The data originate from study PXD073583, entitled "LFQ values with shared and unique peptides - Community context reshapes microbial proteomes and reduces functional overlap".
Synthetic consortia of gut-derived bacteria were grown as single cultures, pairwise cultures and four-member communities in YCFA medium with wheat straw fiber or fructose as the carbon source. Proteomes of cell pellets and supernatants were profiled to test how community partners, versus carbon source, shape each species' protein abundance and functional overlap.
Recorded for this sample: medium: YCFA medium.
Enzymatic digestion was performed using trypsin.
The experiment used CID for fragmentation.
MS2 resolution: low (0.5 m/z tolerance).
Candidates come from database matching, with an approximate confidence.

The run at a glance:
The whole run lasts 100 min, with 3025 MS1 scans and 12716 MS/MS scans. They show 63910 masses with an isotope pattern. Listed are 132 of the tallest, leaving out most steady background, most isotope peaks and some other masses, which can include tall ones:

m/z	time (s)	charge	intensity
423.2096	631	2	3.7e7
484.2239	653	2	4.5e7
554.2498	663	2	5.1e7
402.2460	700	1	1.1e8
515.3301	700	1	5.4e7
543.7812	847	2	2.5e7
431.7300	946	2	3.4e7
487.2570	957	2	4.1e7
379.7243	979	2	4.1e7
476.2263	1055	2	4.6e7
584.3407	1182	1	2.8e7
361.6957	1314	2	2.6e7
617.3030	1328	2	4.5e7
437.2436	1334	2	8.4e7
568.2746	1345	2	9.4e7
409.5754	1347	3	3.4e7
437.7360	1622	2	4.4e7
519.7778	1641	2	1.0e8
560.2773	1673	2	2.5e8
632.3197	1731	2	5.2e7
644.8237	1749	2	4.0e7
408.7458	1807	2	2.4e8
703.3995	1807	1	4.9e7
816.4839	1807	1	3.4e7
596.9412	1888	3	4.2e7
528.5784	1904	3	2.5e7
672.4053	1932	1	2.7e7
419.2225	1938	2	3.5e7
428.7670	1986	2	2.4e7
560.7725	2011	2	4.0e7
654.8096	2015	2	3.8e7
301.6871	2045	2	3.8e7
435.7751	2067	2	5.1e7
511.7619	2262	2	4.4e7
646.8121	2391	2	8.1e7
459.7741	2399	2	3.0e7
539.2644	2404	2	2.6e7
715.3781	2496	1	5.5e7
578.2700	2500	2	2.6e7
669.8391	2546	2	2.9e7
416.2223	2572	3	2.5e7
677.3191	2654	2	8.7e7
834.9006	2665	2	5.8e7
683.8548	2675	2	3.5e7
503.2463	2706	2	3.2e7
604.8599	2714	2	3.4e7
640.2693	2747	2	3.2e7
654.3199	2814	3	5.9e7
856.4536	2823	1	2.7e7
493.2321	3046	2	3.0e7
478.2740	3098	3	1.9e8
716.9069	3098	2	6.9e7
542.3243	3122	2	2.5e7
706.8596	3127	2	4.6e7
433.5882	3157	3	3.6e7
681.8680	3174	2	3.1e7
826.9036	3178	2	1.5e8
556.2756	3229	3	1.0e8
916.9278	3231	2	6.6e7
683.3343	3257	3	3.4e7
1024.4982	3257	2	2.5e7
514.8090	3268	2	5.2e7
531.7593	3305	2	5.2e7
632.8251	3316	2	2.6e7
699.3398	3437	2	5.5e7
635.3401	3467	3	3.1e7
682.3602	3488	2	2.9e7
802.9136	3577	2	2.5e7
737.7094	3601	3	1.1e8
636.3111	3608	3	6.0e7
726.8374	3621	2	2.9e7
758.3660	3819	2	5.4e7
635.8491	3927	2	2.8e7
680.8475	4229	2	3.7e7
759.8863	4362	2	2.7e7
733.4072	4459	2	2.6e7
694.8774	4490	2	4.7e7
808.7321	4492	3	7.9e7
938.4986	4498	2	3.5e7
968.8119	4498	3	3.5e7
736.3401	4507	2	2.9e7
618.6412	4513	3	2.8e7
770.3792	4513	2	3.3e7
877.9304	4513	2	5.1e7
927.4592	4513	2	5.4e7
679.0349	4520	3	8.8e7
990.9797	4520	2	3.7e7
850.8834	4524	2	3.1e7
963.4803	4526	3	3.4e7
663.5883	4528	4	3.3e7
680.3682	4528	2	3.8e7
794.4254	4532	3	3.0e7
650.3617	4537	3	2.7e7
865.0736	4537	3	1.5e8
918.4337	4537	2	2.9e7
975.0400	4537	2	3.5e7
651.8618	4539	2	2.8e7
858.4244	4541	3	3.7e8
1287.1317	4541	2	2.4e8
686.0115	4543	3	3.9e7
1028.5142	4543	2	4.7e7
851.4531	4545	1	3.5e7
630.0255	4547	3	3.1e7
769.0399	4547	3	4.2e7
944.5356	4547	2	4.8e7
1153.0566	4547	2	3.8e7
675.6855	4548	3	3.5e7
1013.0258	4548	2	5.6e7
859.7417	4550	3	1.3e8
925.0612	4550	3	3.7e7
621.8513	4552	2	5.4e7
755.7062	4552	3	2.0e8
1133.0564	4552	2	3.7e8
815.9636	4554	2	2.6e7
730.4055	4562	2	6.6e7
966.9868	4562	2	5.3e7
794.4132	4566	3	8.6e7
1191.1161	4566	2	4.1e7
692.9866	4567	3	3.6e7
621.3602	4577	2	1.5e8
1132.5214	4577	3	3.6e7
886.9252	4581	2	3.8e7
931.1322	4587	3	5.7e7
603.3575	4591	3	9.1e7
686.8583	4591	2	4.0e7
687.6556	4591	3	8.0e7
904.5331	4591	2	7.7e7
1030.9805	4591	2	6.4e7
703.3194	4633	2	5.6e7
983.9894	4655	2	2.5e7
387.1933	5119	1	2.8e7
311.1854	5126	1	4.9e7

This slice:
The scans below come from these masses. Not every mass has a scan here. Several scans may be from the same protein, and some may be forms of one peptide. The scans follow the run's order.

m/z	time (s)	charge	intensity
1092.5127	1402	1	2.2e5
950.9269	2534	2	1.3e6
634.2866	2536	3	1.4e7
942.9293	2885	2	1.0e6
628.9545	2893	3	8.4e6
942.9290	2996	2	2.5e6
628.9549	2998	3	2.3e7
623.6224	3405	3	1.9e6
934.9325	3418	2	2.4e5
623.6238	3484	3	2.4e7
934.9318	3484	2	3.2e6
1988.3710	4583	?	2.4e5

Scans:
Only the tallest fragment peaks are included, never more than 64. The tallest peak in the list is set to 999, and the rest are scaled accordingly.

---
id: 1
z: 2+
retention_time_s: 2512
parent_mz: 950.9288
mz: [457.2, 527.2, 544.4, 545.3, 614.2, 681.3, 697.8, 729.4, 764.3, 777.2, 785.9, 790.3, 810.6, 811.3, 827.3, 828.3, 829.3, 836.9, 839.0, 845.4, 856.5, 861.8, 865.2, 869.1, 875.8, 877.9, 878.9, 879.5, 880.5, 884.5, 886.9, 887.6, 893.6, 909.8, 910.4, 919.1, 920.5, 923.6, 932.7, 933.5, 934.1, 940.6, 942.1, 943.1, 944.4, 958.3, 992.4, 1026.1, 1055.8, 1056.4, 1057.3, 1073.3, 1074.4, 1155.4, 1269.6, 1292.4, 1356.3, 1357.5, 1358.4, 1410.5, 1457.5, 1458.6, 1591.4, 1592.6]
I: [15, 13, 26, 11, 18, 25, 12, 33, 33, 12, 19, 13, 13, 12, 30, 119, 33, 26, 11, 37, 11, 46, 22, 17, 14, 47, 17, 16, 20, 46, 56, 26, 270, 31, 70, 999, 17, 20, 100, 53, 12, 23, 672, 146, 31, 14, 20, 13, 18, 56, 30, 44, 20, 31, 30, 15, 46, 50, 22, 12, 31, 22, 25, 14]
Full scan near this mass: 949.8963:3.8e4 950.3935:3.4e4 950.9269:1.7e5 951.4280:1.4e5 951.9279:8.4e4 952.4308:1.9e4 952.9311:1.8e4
Fragment annotation:
544.4 → y4
681.3 → y5
827.3 → b9-H2O
828.3 → y6
829.3 → y6 M+1
845.4 → b9
893.6 → y16++
942.1 → p-H2O++
1073.3 → b11
1074.4 → b11 M+1
1155.4 → y9
1269.6 → y10
1356.3 → y11
1357.5 → b13
1358.4 → b13 M+1
1457.5 → y12
1458.6 → y12 M+1
1591.4 → b15
1592.6 → b15 M+1
Top hit: DGGTLTSNVIDM[+15.9949]HSM[+15.9949]YK
Estimated confidence: 99%
Protein: Putative endopeptidase (SAMN02745229_03745, A0A1M6EM26, Butyrivibrio fibrisolvens)

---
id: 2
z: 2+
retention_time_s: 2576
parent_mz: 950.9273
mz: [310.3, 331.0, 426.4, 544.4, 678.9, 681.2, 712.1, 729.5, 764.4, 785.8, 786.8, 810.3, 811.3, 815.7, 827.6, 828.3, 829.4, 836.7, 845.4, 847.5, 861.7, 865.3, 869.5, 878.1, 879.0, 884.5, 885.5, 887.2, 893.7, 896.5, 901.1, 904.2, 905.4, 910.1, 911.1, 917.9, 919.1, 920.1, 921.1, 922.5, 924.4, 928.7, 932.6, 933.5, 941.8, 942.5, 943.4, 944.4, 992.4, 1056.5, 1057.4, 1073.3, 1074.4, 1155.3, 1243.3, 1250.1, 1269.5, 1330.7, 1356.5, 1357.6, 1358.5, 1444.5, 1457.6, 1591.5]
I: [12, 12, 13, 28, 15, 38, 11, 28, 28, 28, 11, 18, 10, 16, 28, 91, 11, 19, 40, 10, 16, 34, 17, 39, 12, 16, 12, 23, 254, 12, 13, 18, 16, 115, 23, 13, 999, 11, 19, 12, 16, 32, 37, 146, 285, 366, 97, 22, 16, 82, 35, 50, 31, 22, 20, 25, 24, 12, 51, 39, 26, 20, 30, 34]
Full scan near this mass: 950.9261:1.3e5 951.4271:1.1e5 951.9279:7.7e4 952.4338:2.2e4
The same precursor as scan 1. Recurring here: scan 1's y4, y5, y6, y9, y10, y11, y12 and y16++.
Fragment annotation:
544.4 → y4
681.2 → y5
729.5 → y12++
785.8 → y13++
828.3 → y6
829.4 → y6 M+1
845.4 → b9
893.7 → y16++
941.8 → p-H2O++
1056.5 → y8 or b11-NH3
1073.3 → b11
1074.4 → b11 M+1
1155.3 → y9
1269.5 → y10
1356.5 → y11
1457.6 → y12
1591.5 → b15
Top hit: DGGTLTSNVIDM[+15.9949]HSM[+15.9949]YK
Estimated confidence: 99%
Protein: Putative endopeptidase (SAMN02745229_03745, A0A1M6EM26, Butyrivibrio fibrisolvens)

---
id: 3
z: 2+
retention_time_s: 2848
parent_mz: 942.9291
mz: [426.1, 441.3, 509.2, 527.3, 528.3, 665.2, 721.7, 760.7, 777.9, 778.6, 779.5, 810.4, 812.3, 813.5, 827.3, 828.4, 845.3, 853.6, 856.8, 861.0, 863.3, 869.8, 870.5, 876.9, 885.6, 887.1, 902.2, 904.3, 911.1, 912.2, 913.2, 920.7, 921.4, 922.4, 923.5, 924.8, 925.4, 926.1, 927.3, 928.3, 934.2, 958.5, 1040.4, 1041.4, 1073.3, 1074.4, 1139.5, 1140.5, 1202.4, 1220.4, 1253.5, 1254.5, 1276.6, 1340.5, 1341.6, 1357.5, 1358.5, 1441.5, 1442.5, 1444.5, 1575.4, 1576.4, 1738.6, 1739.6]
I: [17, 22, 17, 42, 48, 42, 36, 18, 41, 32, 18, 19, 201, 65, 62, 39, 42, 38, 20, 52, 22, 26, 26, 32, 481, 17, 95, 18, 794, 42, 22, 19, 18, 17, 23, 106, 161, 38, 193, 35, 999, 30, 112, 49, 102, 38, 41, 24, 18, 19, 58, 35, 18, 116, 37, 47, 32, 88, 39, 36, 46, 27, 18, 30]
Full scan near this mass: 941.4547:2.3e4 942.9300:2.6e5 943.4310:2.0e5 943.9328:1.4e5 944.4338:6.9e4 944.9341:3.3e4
Compared with scan 2, this peptide measures about 16.00 Da lighter. Recurring here: that scan's b9 and b11. Shifted by that mass: scan 2's y5 to 665.2, y6 to 812.3, y9 to 1139.5, y10 to 1253.5, y12 to 1441.5.
Fragment annotation:
426.1 → b5-H2O
441.3 → y3
527.3 → b6-H2O
665.2 → y5
777.9 → y13++
812.3 → y6
813.5 → y6 M+1
827.3 → b9-H2O
828.4 → b9-H2O M+1
845.3 → b9
856.8 → y15++
869.8 → b16++
885.6 → y16++
927.3 → y7
928.3 → y7 M+1
934.2 → p-H2O++
958.5 → b10
1040.4 → y8
1041.4 → y8 M+1
1073.3 → b11
1074.4 → b11 M+1
1139.5 → y9
1140.5 → y9 M+1
1220.4 → b12
1253.5 → y10
1254.5 → y10 M+1
1340.5 → y11 or b13-NH3
1357.5 → b13
1358.5 → b13 M+1
1441.5 → y12
1442.5 → y12 M+1
1444.5 → b14
1738.6 → b16
Top hit: DGGTLTSNVIDM[+15.9949]HSMYK
Estimated confidence: 99%
Protein: Putative endopeptidase (SAMN02745229_03745, A0A1M6EM26, Butyrivibrio fibrisolvens)

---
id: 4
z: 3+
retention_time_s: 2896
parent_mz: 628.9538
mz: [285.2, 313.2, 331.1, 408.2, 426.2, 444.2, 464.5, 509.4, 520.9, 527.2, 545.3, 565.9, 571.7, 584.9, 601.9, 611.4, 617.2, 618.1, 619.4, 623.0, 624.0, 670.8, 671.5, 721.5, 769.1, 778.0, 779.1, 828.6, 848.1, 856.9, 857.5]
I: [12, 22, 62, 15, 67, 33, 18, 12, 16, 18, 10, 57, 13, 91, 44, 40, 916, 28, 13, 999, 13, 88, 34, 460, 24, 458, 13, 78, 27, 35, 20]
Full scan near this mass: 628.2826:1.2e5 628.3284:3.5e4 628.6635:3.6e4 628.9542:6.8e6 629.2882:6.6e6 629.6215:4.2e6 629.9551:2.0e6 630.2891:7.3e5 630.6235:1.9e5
Fragment annotation:
313.2 → b4-H2O
331.1 → b4
426.2 → b5-H2O
444.2 → b5
584.9 → y16-H2O+++
623.0 → p-H2O+++
670.8 → y11++
721.5 → y12++
769.1 → y13-H2O++
778.0 → y13++
828.6 → y14++
848.1 → y15-H2O++
856.9 → y15++
Top hit: DGGTLTSNVIDMHSM[+15.9949]YK
Estimated confidence: 55%
Alternative assignments: DGGTLTSNVIDM[+15.9949]HSMYK (confidence 45%)
Too few site-determining ions to place the modification firmly.
Protein: Putative endopeptidase (SAMN02745229_03745, A0A1M6EM26, Butyrivibrio fibrisolvens)

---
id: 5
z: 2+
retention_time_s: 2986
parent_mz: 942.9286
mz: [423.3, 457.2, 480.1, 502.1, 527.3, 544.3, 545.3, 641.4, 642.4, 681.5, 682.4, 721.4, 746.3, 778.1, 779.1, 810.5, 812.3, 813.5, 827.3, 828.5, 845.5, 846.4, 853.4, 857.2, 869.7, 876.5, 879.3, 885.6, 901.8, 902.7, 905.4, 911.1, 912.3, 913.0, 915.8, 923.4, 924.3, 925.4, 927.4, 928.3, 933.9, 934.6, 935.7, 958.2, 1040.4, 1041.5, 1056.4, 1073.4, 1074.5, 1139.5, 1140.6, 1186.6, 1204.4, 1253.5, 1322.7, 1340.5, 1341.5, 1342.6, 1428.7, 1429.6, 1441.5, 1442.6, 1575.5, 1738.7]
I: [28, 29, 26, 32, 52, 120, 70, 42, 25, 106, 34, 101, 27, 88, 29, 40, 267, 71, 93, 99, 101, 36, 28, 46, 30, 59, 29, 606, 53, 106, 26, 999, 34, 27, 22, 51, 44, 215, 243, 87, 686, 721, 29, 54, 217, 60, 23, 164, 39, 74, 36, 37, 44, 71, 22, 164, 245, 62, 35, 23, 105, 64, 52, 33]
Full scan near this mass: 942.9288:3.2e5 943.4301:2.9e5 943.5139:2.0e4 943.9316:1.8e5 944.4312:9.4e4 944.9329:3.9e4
Same precursor as scan 3, but 2 min later. A modification may sit on another residue here, which would move the fragments between the two sites. Recurring here: scan 3's y6, y7, y8, y9, y10, y12, y13++ and y16++.
Fragment annotation:
457.2 → y3
544.3 → y4
681.5 → y5
682.4 → y5 M+1
721.4 → y12++
746.3 → b8
778.1 → y13++
812.3 → y6
813.5 → y6 M+1
827.3 → b9-H2O
828.5 → y14++ or b9-NH3
845.5 → b9
846.4 → b9 M+1
885.6 → y16++
927.4 → y7
928.3 → y7 M+1
933.9 → p-H2O++
958.2 → b10
1040.4 → y8
1041.5 → y8 M+1
1056.4 → b11-NH3
1073.4 → b11
1074.5 → b11 M+1
1139.5 → y9
1140.6 → y9 M+1
1186.6 → b12-H2O
1204.4 → b12
1253.5 → y10
1340.5 → y11
1341.5 → b13
1342.6 → b13 M+1
1428.7 → b14
1429.6 → b14 M+1
1441.5 → y12
1442.6 → y12 M+1
1575.5 → b15
1738.7 → b16
Top hit: DGGTLTSNVIDMHSM[+15.9949]YK
Estimated confidence: 99%
Protein: Putative endopeptidase (SAMN02745229_03745, A0A1M6EM26, Butyrivibrio fibrisolvens)

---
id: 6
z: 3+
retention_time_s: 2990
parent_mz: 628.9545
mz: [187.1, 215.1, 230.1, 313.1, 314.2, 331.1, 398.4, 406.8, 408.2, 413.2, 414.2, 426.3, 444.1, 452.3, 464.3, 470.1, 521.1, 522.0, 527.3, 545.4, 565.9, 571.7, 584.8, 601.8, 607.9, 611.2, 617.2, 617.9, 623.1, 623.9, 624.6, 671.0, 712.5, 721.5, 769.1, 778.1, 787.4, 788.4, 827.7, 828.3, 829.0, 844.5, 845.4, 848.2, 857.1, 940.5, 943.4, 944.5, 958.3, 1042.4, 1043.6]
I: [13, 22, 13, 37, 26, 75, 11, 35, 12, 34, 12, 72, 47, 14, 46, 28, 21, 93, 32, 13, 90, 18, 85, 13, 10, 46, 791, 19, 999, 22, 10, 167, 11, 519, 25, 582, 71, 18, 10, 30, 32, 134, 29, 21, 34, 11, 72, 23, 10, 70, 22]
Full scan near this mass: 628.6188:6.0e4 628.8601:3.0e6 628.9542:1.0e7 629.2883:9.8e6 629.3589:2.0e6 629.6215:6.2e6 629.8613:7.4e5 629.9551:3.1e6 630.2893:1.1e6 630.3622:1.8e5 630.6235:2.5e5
Fragment annotation:
313.1 → b4-H2O
331.1 → b4
406.8 → y6++
426.3 → b5-H2O
444.1 → b5
464.3 → y7++
527.3 → b6-H2O
565.9 → y15-H2O+++
584.8 → y16-H2O+++
623.1 → p-H2O+++
671.0 → y11++
721.5 → y12++
769.1 → y13-H2O++
778.1 → y13++
857.1 → y15++
Top hit: DGGTLTSNVIDM[+15.9949]HSMYK
Estimated confidence: 60%
Alternative assignments: DGGTLTSNVIDMHSM[+15.9949]YK (confidence 40%)
Too few site-determining ions to place the modification firmly.
Protein: Putative endopeptidase (SAMN02745229_03745, A0A1M6EM26, Butyrivibrio fibrisolvens)

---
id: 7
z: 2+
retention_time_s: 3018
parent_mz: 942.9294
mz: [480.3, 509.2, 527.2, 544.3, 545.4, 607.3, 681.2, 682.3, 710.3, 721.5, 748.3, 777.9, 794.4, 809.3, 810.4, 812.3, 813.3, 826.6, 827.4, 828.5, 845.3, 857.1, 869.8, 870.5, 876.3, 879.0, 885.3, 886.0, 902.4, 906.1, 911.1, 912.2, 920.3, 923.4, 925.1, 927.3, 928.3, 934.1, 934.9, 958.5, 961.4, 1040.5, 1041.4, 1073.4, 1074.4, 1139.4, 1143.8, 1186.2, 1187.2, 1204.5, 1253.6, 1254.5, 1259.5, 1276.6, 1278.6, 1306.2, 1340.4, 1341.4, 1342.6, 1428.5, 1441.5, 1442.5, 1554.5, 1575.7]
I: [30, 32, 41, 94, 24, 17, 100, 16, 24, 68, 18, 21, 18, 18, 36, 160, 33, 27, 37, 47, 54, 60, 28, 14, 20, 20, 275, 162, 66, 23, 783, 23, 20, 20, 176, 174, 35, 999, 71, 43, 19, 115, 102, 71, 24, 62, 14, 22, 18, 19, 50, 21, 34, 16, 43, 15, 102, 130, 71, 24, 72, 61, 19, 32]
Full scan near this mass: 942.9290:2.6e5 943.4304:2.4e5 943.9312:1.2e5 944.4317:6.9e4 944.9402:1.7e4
The same precursor as scan 3, but 3 min later. A modification may sit on another residue here, which would move the fragments between the two sites. Shared peaks include scan 3's y6, y7, y8, y9, y10, y12, y13++ and y16++.
Fragment annotation:
544.3 → y4
681.2 → y5
682.3 → y5 M+1
721.5 → y12++
777.9 → y13++
812.3 → y6
813.3 → y6 M+1
827.4 → b9-H2O
845.3 → b9
885.3 → y16++
927.3 → y7
928.3 → y7 M+1
934.1 → p-H2O++
958.5 → b10
1040.5 → y8
1073.4 → b11
1074.4 → b11 M+1
1139.4 → y9
1204.5 → b12
1253.6 → y10
1254.5 → y10 M+1
1340.4 → y11
1341.4 → b13
1342.6 → b13 M+1
1428.5 → b14
1441.5 → y12
1442.5 → y12 M+1
1575.7 → b15
Top hit: DGGTLTSNVIDMHSM[+15.9949]YK
Estimated confidence: 99%
Protein: Putative endopeptidase (SAMN02745229_03745, A0A1M6EM26, Butyrivibrio fibrisolvens)

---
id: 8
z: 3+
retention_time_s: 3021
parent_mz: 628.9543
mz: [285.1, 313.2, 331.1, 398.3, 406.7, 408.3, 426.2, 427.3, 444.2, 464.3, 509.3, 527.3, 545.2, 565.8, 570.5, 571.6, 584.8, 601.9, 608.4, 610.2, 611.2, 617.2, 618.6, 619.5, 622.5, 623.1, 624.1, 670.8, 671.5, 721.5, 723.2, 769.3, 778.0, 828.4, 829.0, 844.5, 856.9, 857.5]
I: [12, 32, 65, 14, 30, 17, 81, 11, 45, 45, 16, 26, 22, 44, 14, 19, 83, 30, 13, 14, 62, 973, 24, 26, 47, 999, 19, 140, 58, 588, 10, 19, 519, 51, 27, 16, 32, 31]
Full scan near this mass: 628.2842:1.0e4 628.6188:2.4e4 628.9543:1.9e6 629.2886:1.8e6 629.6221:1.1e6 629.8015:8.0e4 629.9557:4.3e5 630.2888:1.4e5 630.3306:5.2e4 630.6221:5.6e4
Fragment annotation:
313.2 → b4-H2O
331.1 → b4
406.7 → y6++
426.2 → b5-H2O
427.3 → b5-H2O M+1
444.2 → b5
464.3 → y7++
527.3 → b6-H2O
545.2 → b6
584.8 → y16-H2O+++
601.9 → b12-H2O++
623.1 → p-H2O+++
721.5 → y12++
778.0 → y13++
856.9 → y15++
Top hit: DGGTLTSNVIDM[+15.9949]HSMYK
Estimated confidence: 55%
Alternative assignments: DGGTLTSNVIDMHSM[+15.9949]YK (confidence 45%)
Too few site-determining ions to place the modification firmly.
Protein: Putative endopeptidase (SAMN02745229_03745, A0A1M6EM26, Butyrivibrio fibrisolvens)

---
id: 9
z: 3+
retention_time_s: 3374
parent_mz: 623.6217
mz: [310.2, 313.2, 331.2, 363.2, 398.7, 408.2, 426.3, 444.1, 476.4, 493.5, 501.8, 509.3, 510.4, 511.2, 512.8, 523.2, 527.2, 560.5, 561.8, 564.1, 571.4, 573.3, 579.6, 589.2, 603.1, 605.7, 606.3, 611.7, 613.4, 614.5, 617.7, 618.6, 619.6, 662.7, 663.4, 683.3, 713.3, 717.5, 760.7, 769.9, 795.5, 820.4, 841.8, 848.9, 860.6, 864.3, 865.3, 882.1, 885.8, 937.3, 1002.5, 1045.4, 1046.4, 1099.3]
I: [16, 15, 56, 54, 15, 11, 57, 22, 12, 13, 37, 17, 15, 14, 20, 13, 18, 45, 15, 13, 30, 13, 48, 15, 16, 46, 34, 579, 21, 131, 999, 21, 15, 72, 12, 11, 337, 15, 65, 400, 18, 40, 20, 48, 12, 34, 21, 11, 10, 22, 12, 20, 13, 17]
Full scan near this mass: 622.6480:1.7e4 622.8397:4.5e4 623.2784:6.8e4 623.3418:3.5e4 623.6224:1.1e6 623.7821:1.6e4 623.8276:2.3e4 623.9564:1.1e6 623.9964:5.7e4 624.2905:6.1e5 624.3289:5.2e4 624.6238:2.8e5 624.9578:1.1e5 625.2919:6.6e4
Fragment annotation:
331.2 → b4
426.3 → b5-H2O
444.1 → b5
614.5 → b7-H2O
617.7 → p-H2O+++
713.3 → y12++
769.9 → y13++
820.4 → y14++
848.9 → y15++
Top hit: DGGTLTSNVIDMHSMYK
Estimated confidence: 99%
Protein: Putative endopeptidase (SAMN02745229_03745, A0A1M6EM26, Butyrivibrio fibrisolvens)

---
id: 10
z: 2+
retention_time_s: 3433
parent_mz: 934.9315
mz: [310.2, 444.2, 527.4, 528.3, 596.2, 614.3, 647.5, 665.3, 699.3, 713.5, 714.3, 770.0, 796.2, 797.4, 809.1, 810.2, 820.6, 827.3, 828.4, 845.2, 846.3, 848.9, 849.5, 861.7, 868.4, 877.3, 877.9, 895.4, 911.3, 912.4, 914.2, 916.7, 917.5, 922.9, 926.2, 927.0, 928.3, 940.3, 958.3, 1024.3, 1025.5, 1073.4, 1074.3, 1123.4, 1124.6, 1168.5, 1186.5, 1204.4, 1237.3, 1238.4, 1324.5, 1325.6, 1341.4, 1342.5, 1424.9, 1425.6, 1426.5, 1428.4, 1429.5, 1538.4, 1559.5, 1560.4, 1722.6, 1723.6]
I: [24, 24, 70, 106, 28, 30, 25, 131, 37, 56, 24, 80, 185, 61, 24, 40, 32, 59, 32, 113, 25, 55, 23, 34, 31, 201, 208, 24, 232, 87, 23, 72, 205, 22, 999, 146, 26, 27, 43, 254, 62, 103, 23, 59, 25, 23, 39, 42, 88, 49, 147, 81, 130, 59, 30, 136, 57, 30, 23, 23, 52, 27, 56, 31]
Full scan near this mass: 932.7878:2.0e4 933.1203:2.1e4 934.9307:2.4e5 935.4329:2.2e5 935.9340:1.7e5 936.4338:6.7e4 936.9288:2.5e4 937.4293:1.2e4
Compared with scan 5, this peptide measures about 15.99 Da lighter. Recurring here: scan 5's b9, b10, b11, b12, b13 and b14. Moved by the same mass: scan 5's b15 to 1559.5, b16 to 1722.6, y4 to 528.3, y5 to 665.3, y6 to 796.2.
Fragment annotation:
528.3 → y4
614.3 → b7-H2O
665.3 → y5
770.0 → y13++
796.2 → y6
797.4 → y6 M+1
827.3 → b9-H2O
845.2 → b9
846.3 → b9 M+1
848.9 → y15++
877.3 → y16++
911.3 → y7
912.4 → y7 M+1
926.2 → p-H2O++
940.3 → b10-H2O
958.3 → b10
1024.3 → y8
1025.5 → y8 M+1
1073.4 → b11
1074.3 → b11 M+1
1123.4 → y9
1186.5 → b12-H2O
1204.4 → b12
1237.3 → y10
1238.4 → y10 M+1
1324.5 → y11
1325.6 → y11 M+1
1341.4 → b13
1342.5 → b13 M+1
1425.6 → y12
1426.5 → y12 M+1
1428.4 → b14
1429.5 → b14 M+1
1559.5 → b15
1560.4 → b15 M+1
1722.6 → b16
1723.6 → b16 M+1
Top hit: DGGTLTSNVIDMHSMYK
Estimated confidence: 99%
Protein: Putative endopeptidase (SAMN02745229_03745, A0A1M6EM26, Butyrivibrio fibrisolvens)

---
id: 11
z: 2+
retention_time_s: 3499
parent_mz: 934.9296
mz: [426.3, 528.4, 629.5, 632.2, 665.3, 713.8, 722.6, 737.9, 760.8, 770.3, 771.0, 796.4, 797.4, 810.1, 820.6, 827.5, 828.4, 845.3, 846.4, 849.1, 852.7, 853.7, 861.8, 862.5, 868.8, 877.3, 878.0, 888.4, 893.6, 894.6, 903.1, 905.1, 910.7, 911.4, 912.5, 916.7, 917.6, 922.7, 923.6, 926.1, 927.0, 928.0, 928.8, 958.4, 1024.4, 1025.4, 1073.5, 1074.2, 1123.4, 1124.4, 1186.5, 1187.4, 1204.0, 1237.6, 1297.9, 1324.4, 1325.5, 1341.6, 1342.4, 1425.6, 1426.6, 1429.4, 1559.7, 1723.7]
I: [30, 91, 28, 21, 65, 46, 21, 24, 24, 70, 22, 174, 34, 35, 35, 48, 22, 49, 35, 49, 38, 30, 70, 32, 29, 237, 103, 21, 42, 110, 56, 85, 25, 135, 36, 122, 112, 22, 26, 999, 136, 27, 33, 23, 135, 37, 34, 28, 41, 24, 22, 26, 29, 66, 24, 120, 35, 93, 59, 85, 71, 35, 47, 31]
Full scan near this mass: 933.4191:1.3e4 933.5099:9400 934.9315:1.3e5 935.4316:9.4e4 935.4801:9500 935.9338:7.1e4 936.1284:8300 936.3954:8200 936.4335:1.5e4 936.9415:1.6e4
The same precursor as scan 10. Shared peaks include scan 10's y7, y8, y9, y10, y11, y12, y15++ and y16++.
Fragment annotation:
426.3 → b5-H2O
528.4 → y4
632.2 → b7
665.3 → y5
796.4 → y6
797.4 → y6 M+1
820.6 → y14++
827.5 → b9-H2O
845.3 → b9
849.1 → y15++
877.3 → y16++
911.4 → y7
912.5 → y7 M+1
926.1 → p-H2O++
958.4 → b10
1024.4 → y8
1025.4 → y8 M+1
1073.5 → b11
1123.4 → y9
1124.4 → y9 M+1
1186.5 → b12-H2O
1187.4 → b12-NH3
1237.6 → y10
1324.4 → y11
1325.5 → y11 M+1
1341.6 → b13
1342.4 → b13 M+1
1425.6 → y12
1426.6 → y12 M+1
1559.7 → b15
Top hit: DGGTLTSNVIDMHSMYK
Estimated confidence: 99%
Protein: Putative endopeptidase (SAMN02745229_03745, A0A1M6EM26, Butyrivibrio fibrisolvens)

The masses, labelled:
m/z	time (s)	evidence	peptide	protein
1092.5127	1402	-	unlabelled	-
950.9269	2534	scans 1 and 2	DGGTLTSNVIDM[+15.9949]HSM[+15.9949]YK	Putative endopeptidase (A0A1M6EM26)
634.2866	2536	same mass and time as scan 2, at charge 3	DGGTLTSNVIDM[+15.9949]HSM[+15.9949]YK	Putative endopeptidase (A0A1M6EM26)
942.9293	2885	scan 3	DGGTLTSNVIDM[+15.9949]HSMYK	Putative endopeptidase (A0A1M6EM26)
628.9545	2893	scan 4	DGGTLTSNVIDMHSM[+15.9949]YK (site uncertain)	Putative endopeptidase (A0A1M6EM26)
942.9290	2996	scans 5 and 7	DGGTLTSNVIDMHSM[+15.9949]YK	Putative endopeptidase (A0A1M6EM26)
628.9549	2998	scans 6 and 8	DGGTLTSNVIDM[+15.9949]HSMYK (site uncertain)	Putative endopeptidase (A0A1M6EM26)
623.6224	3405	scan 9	DGGTLTSNVIDMHSMYK	Putative endopeptidase (A0A1M6EM26)
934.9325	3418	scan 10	DGGTLTSNVIDMHSMYK	Putative endopeptidase (A0A1M6EM26)
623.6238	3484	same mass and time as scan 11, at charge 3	DGGTLTSNVIDMHSMYK	Putative endopeptidase (A0A1M6EM26)
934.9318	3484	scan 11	DGGTLTSNVIDMHSMYK	Putative endopeptidase (A0A1M6EM26)
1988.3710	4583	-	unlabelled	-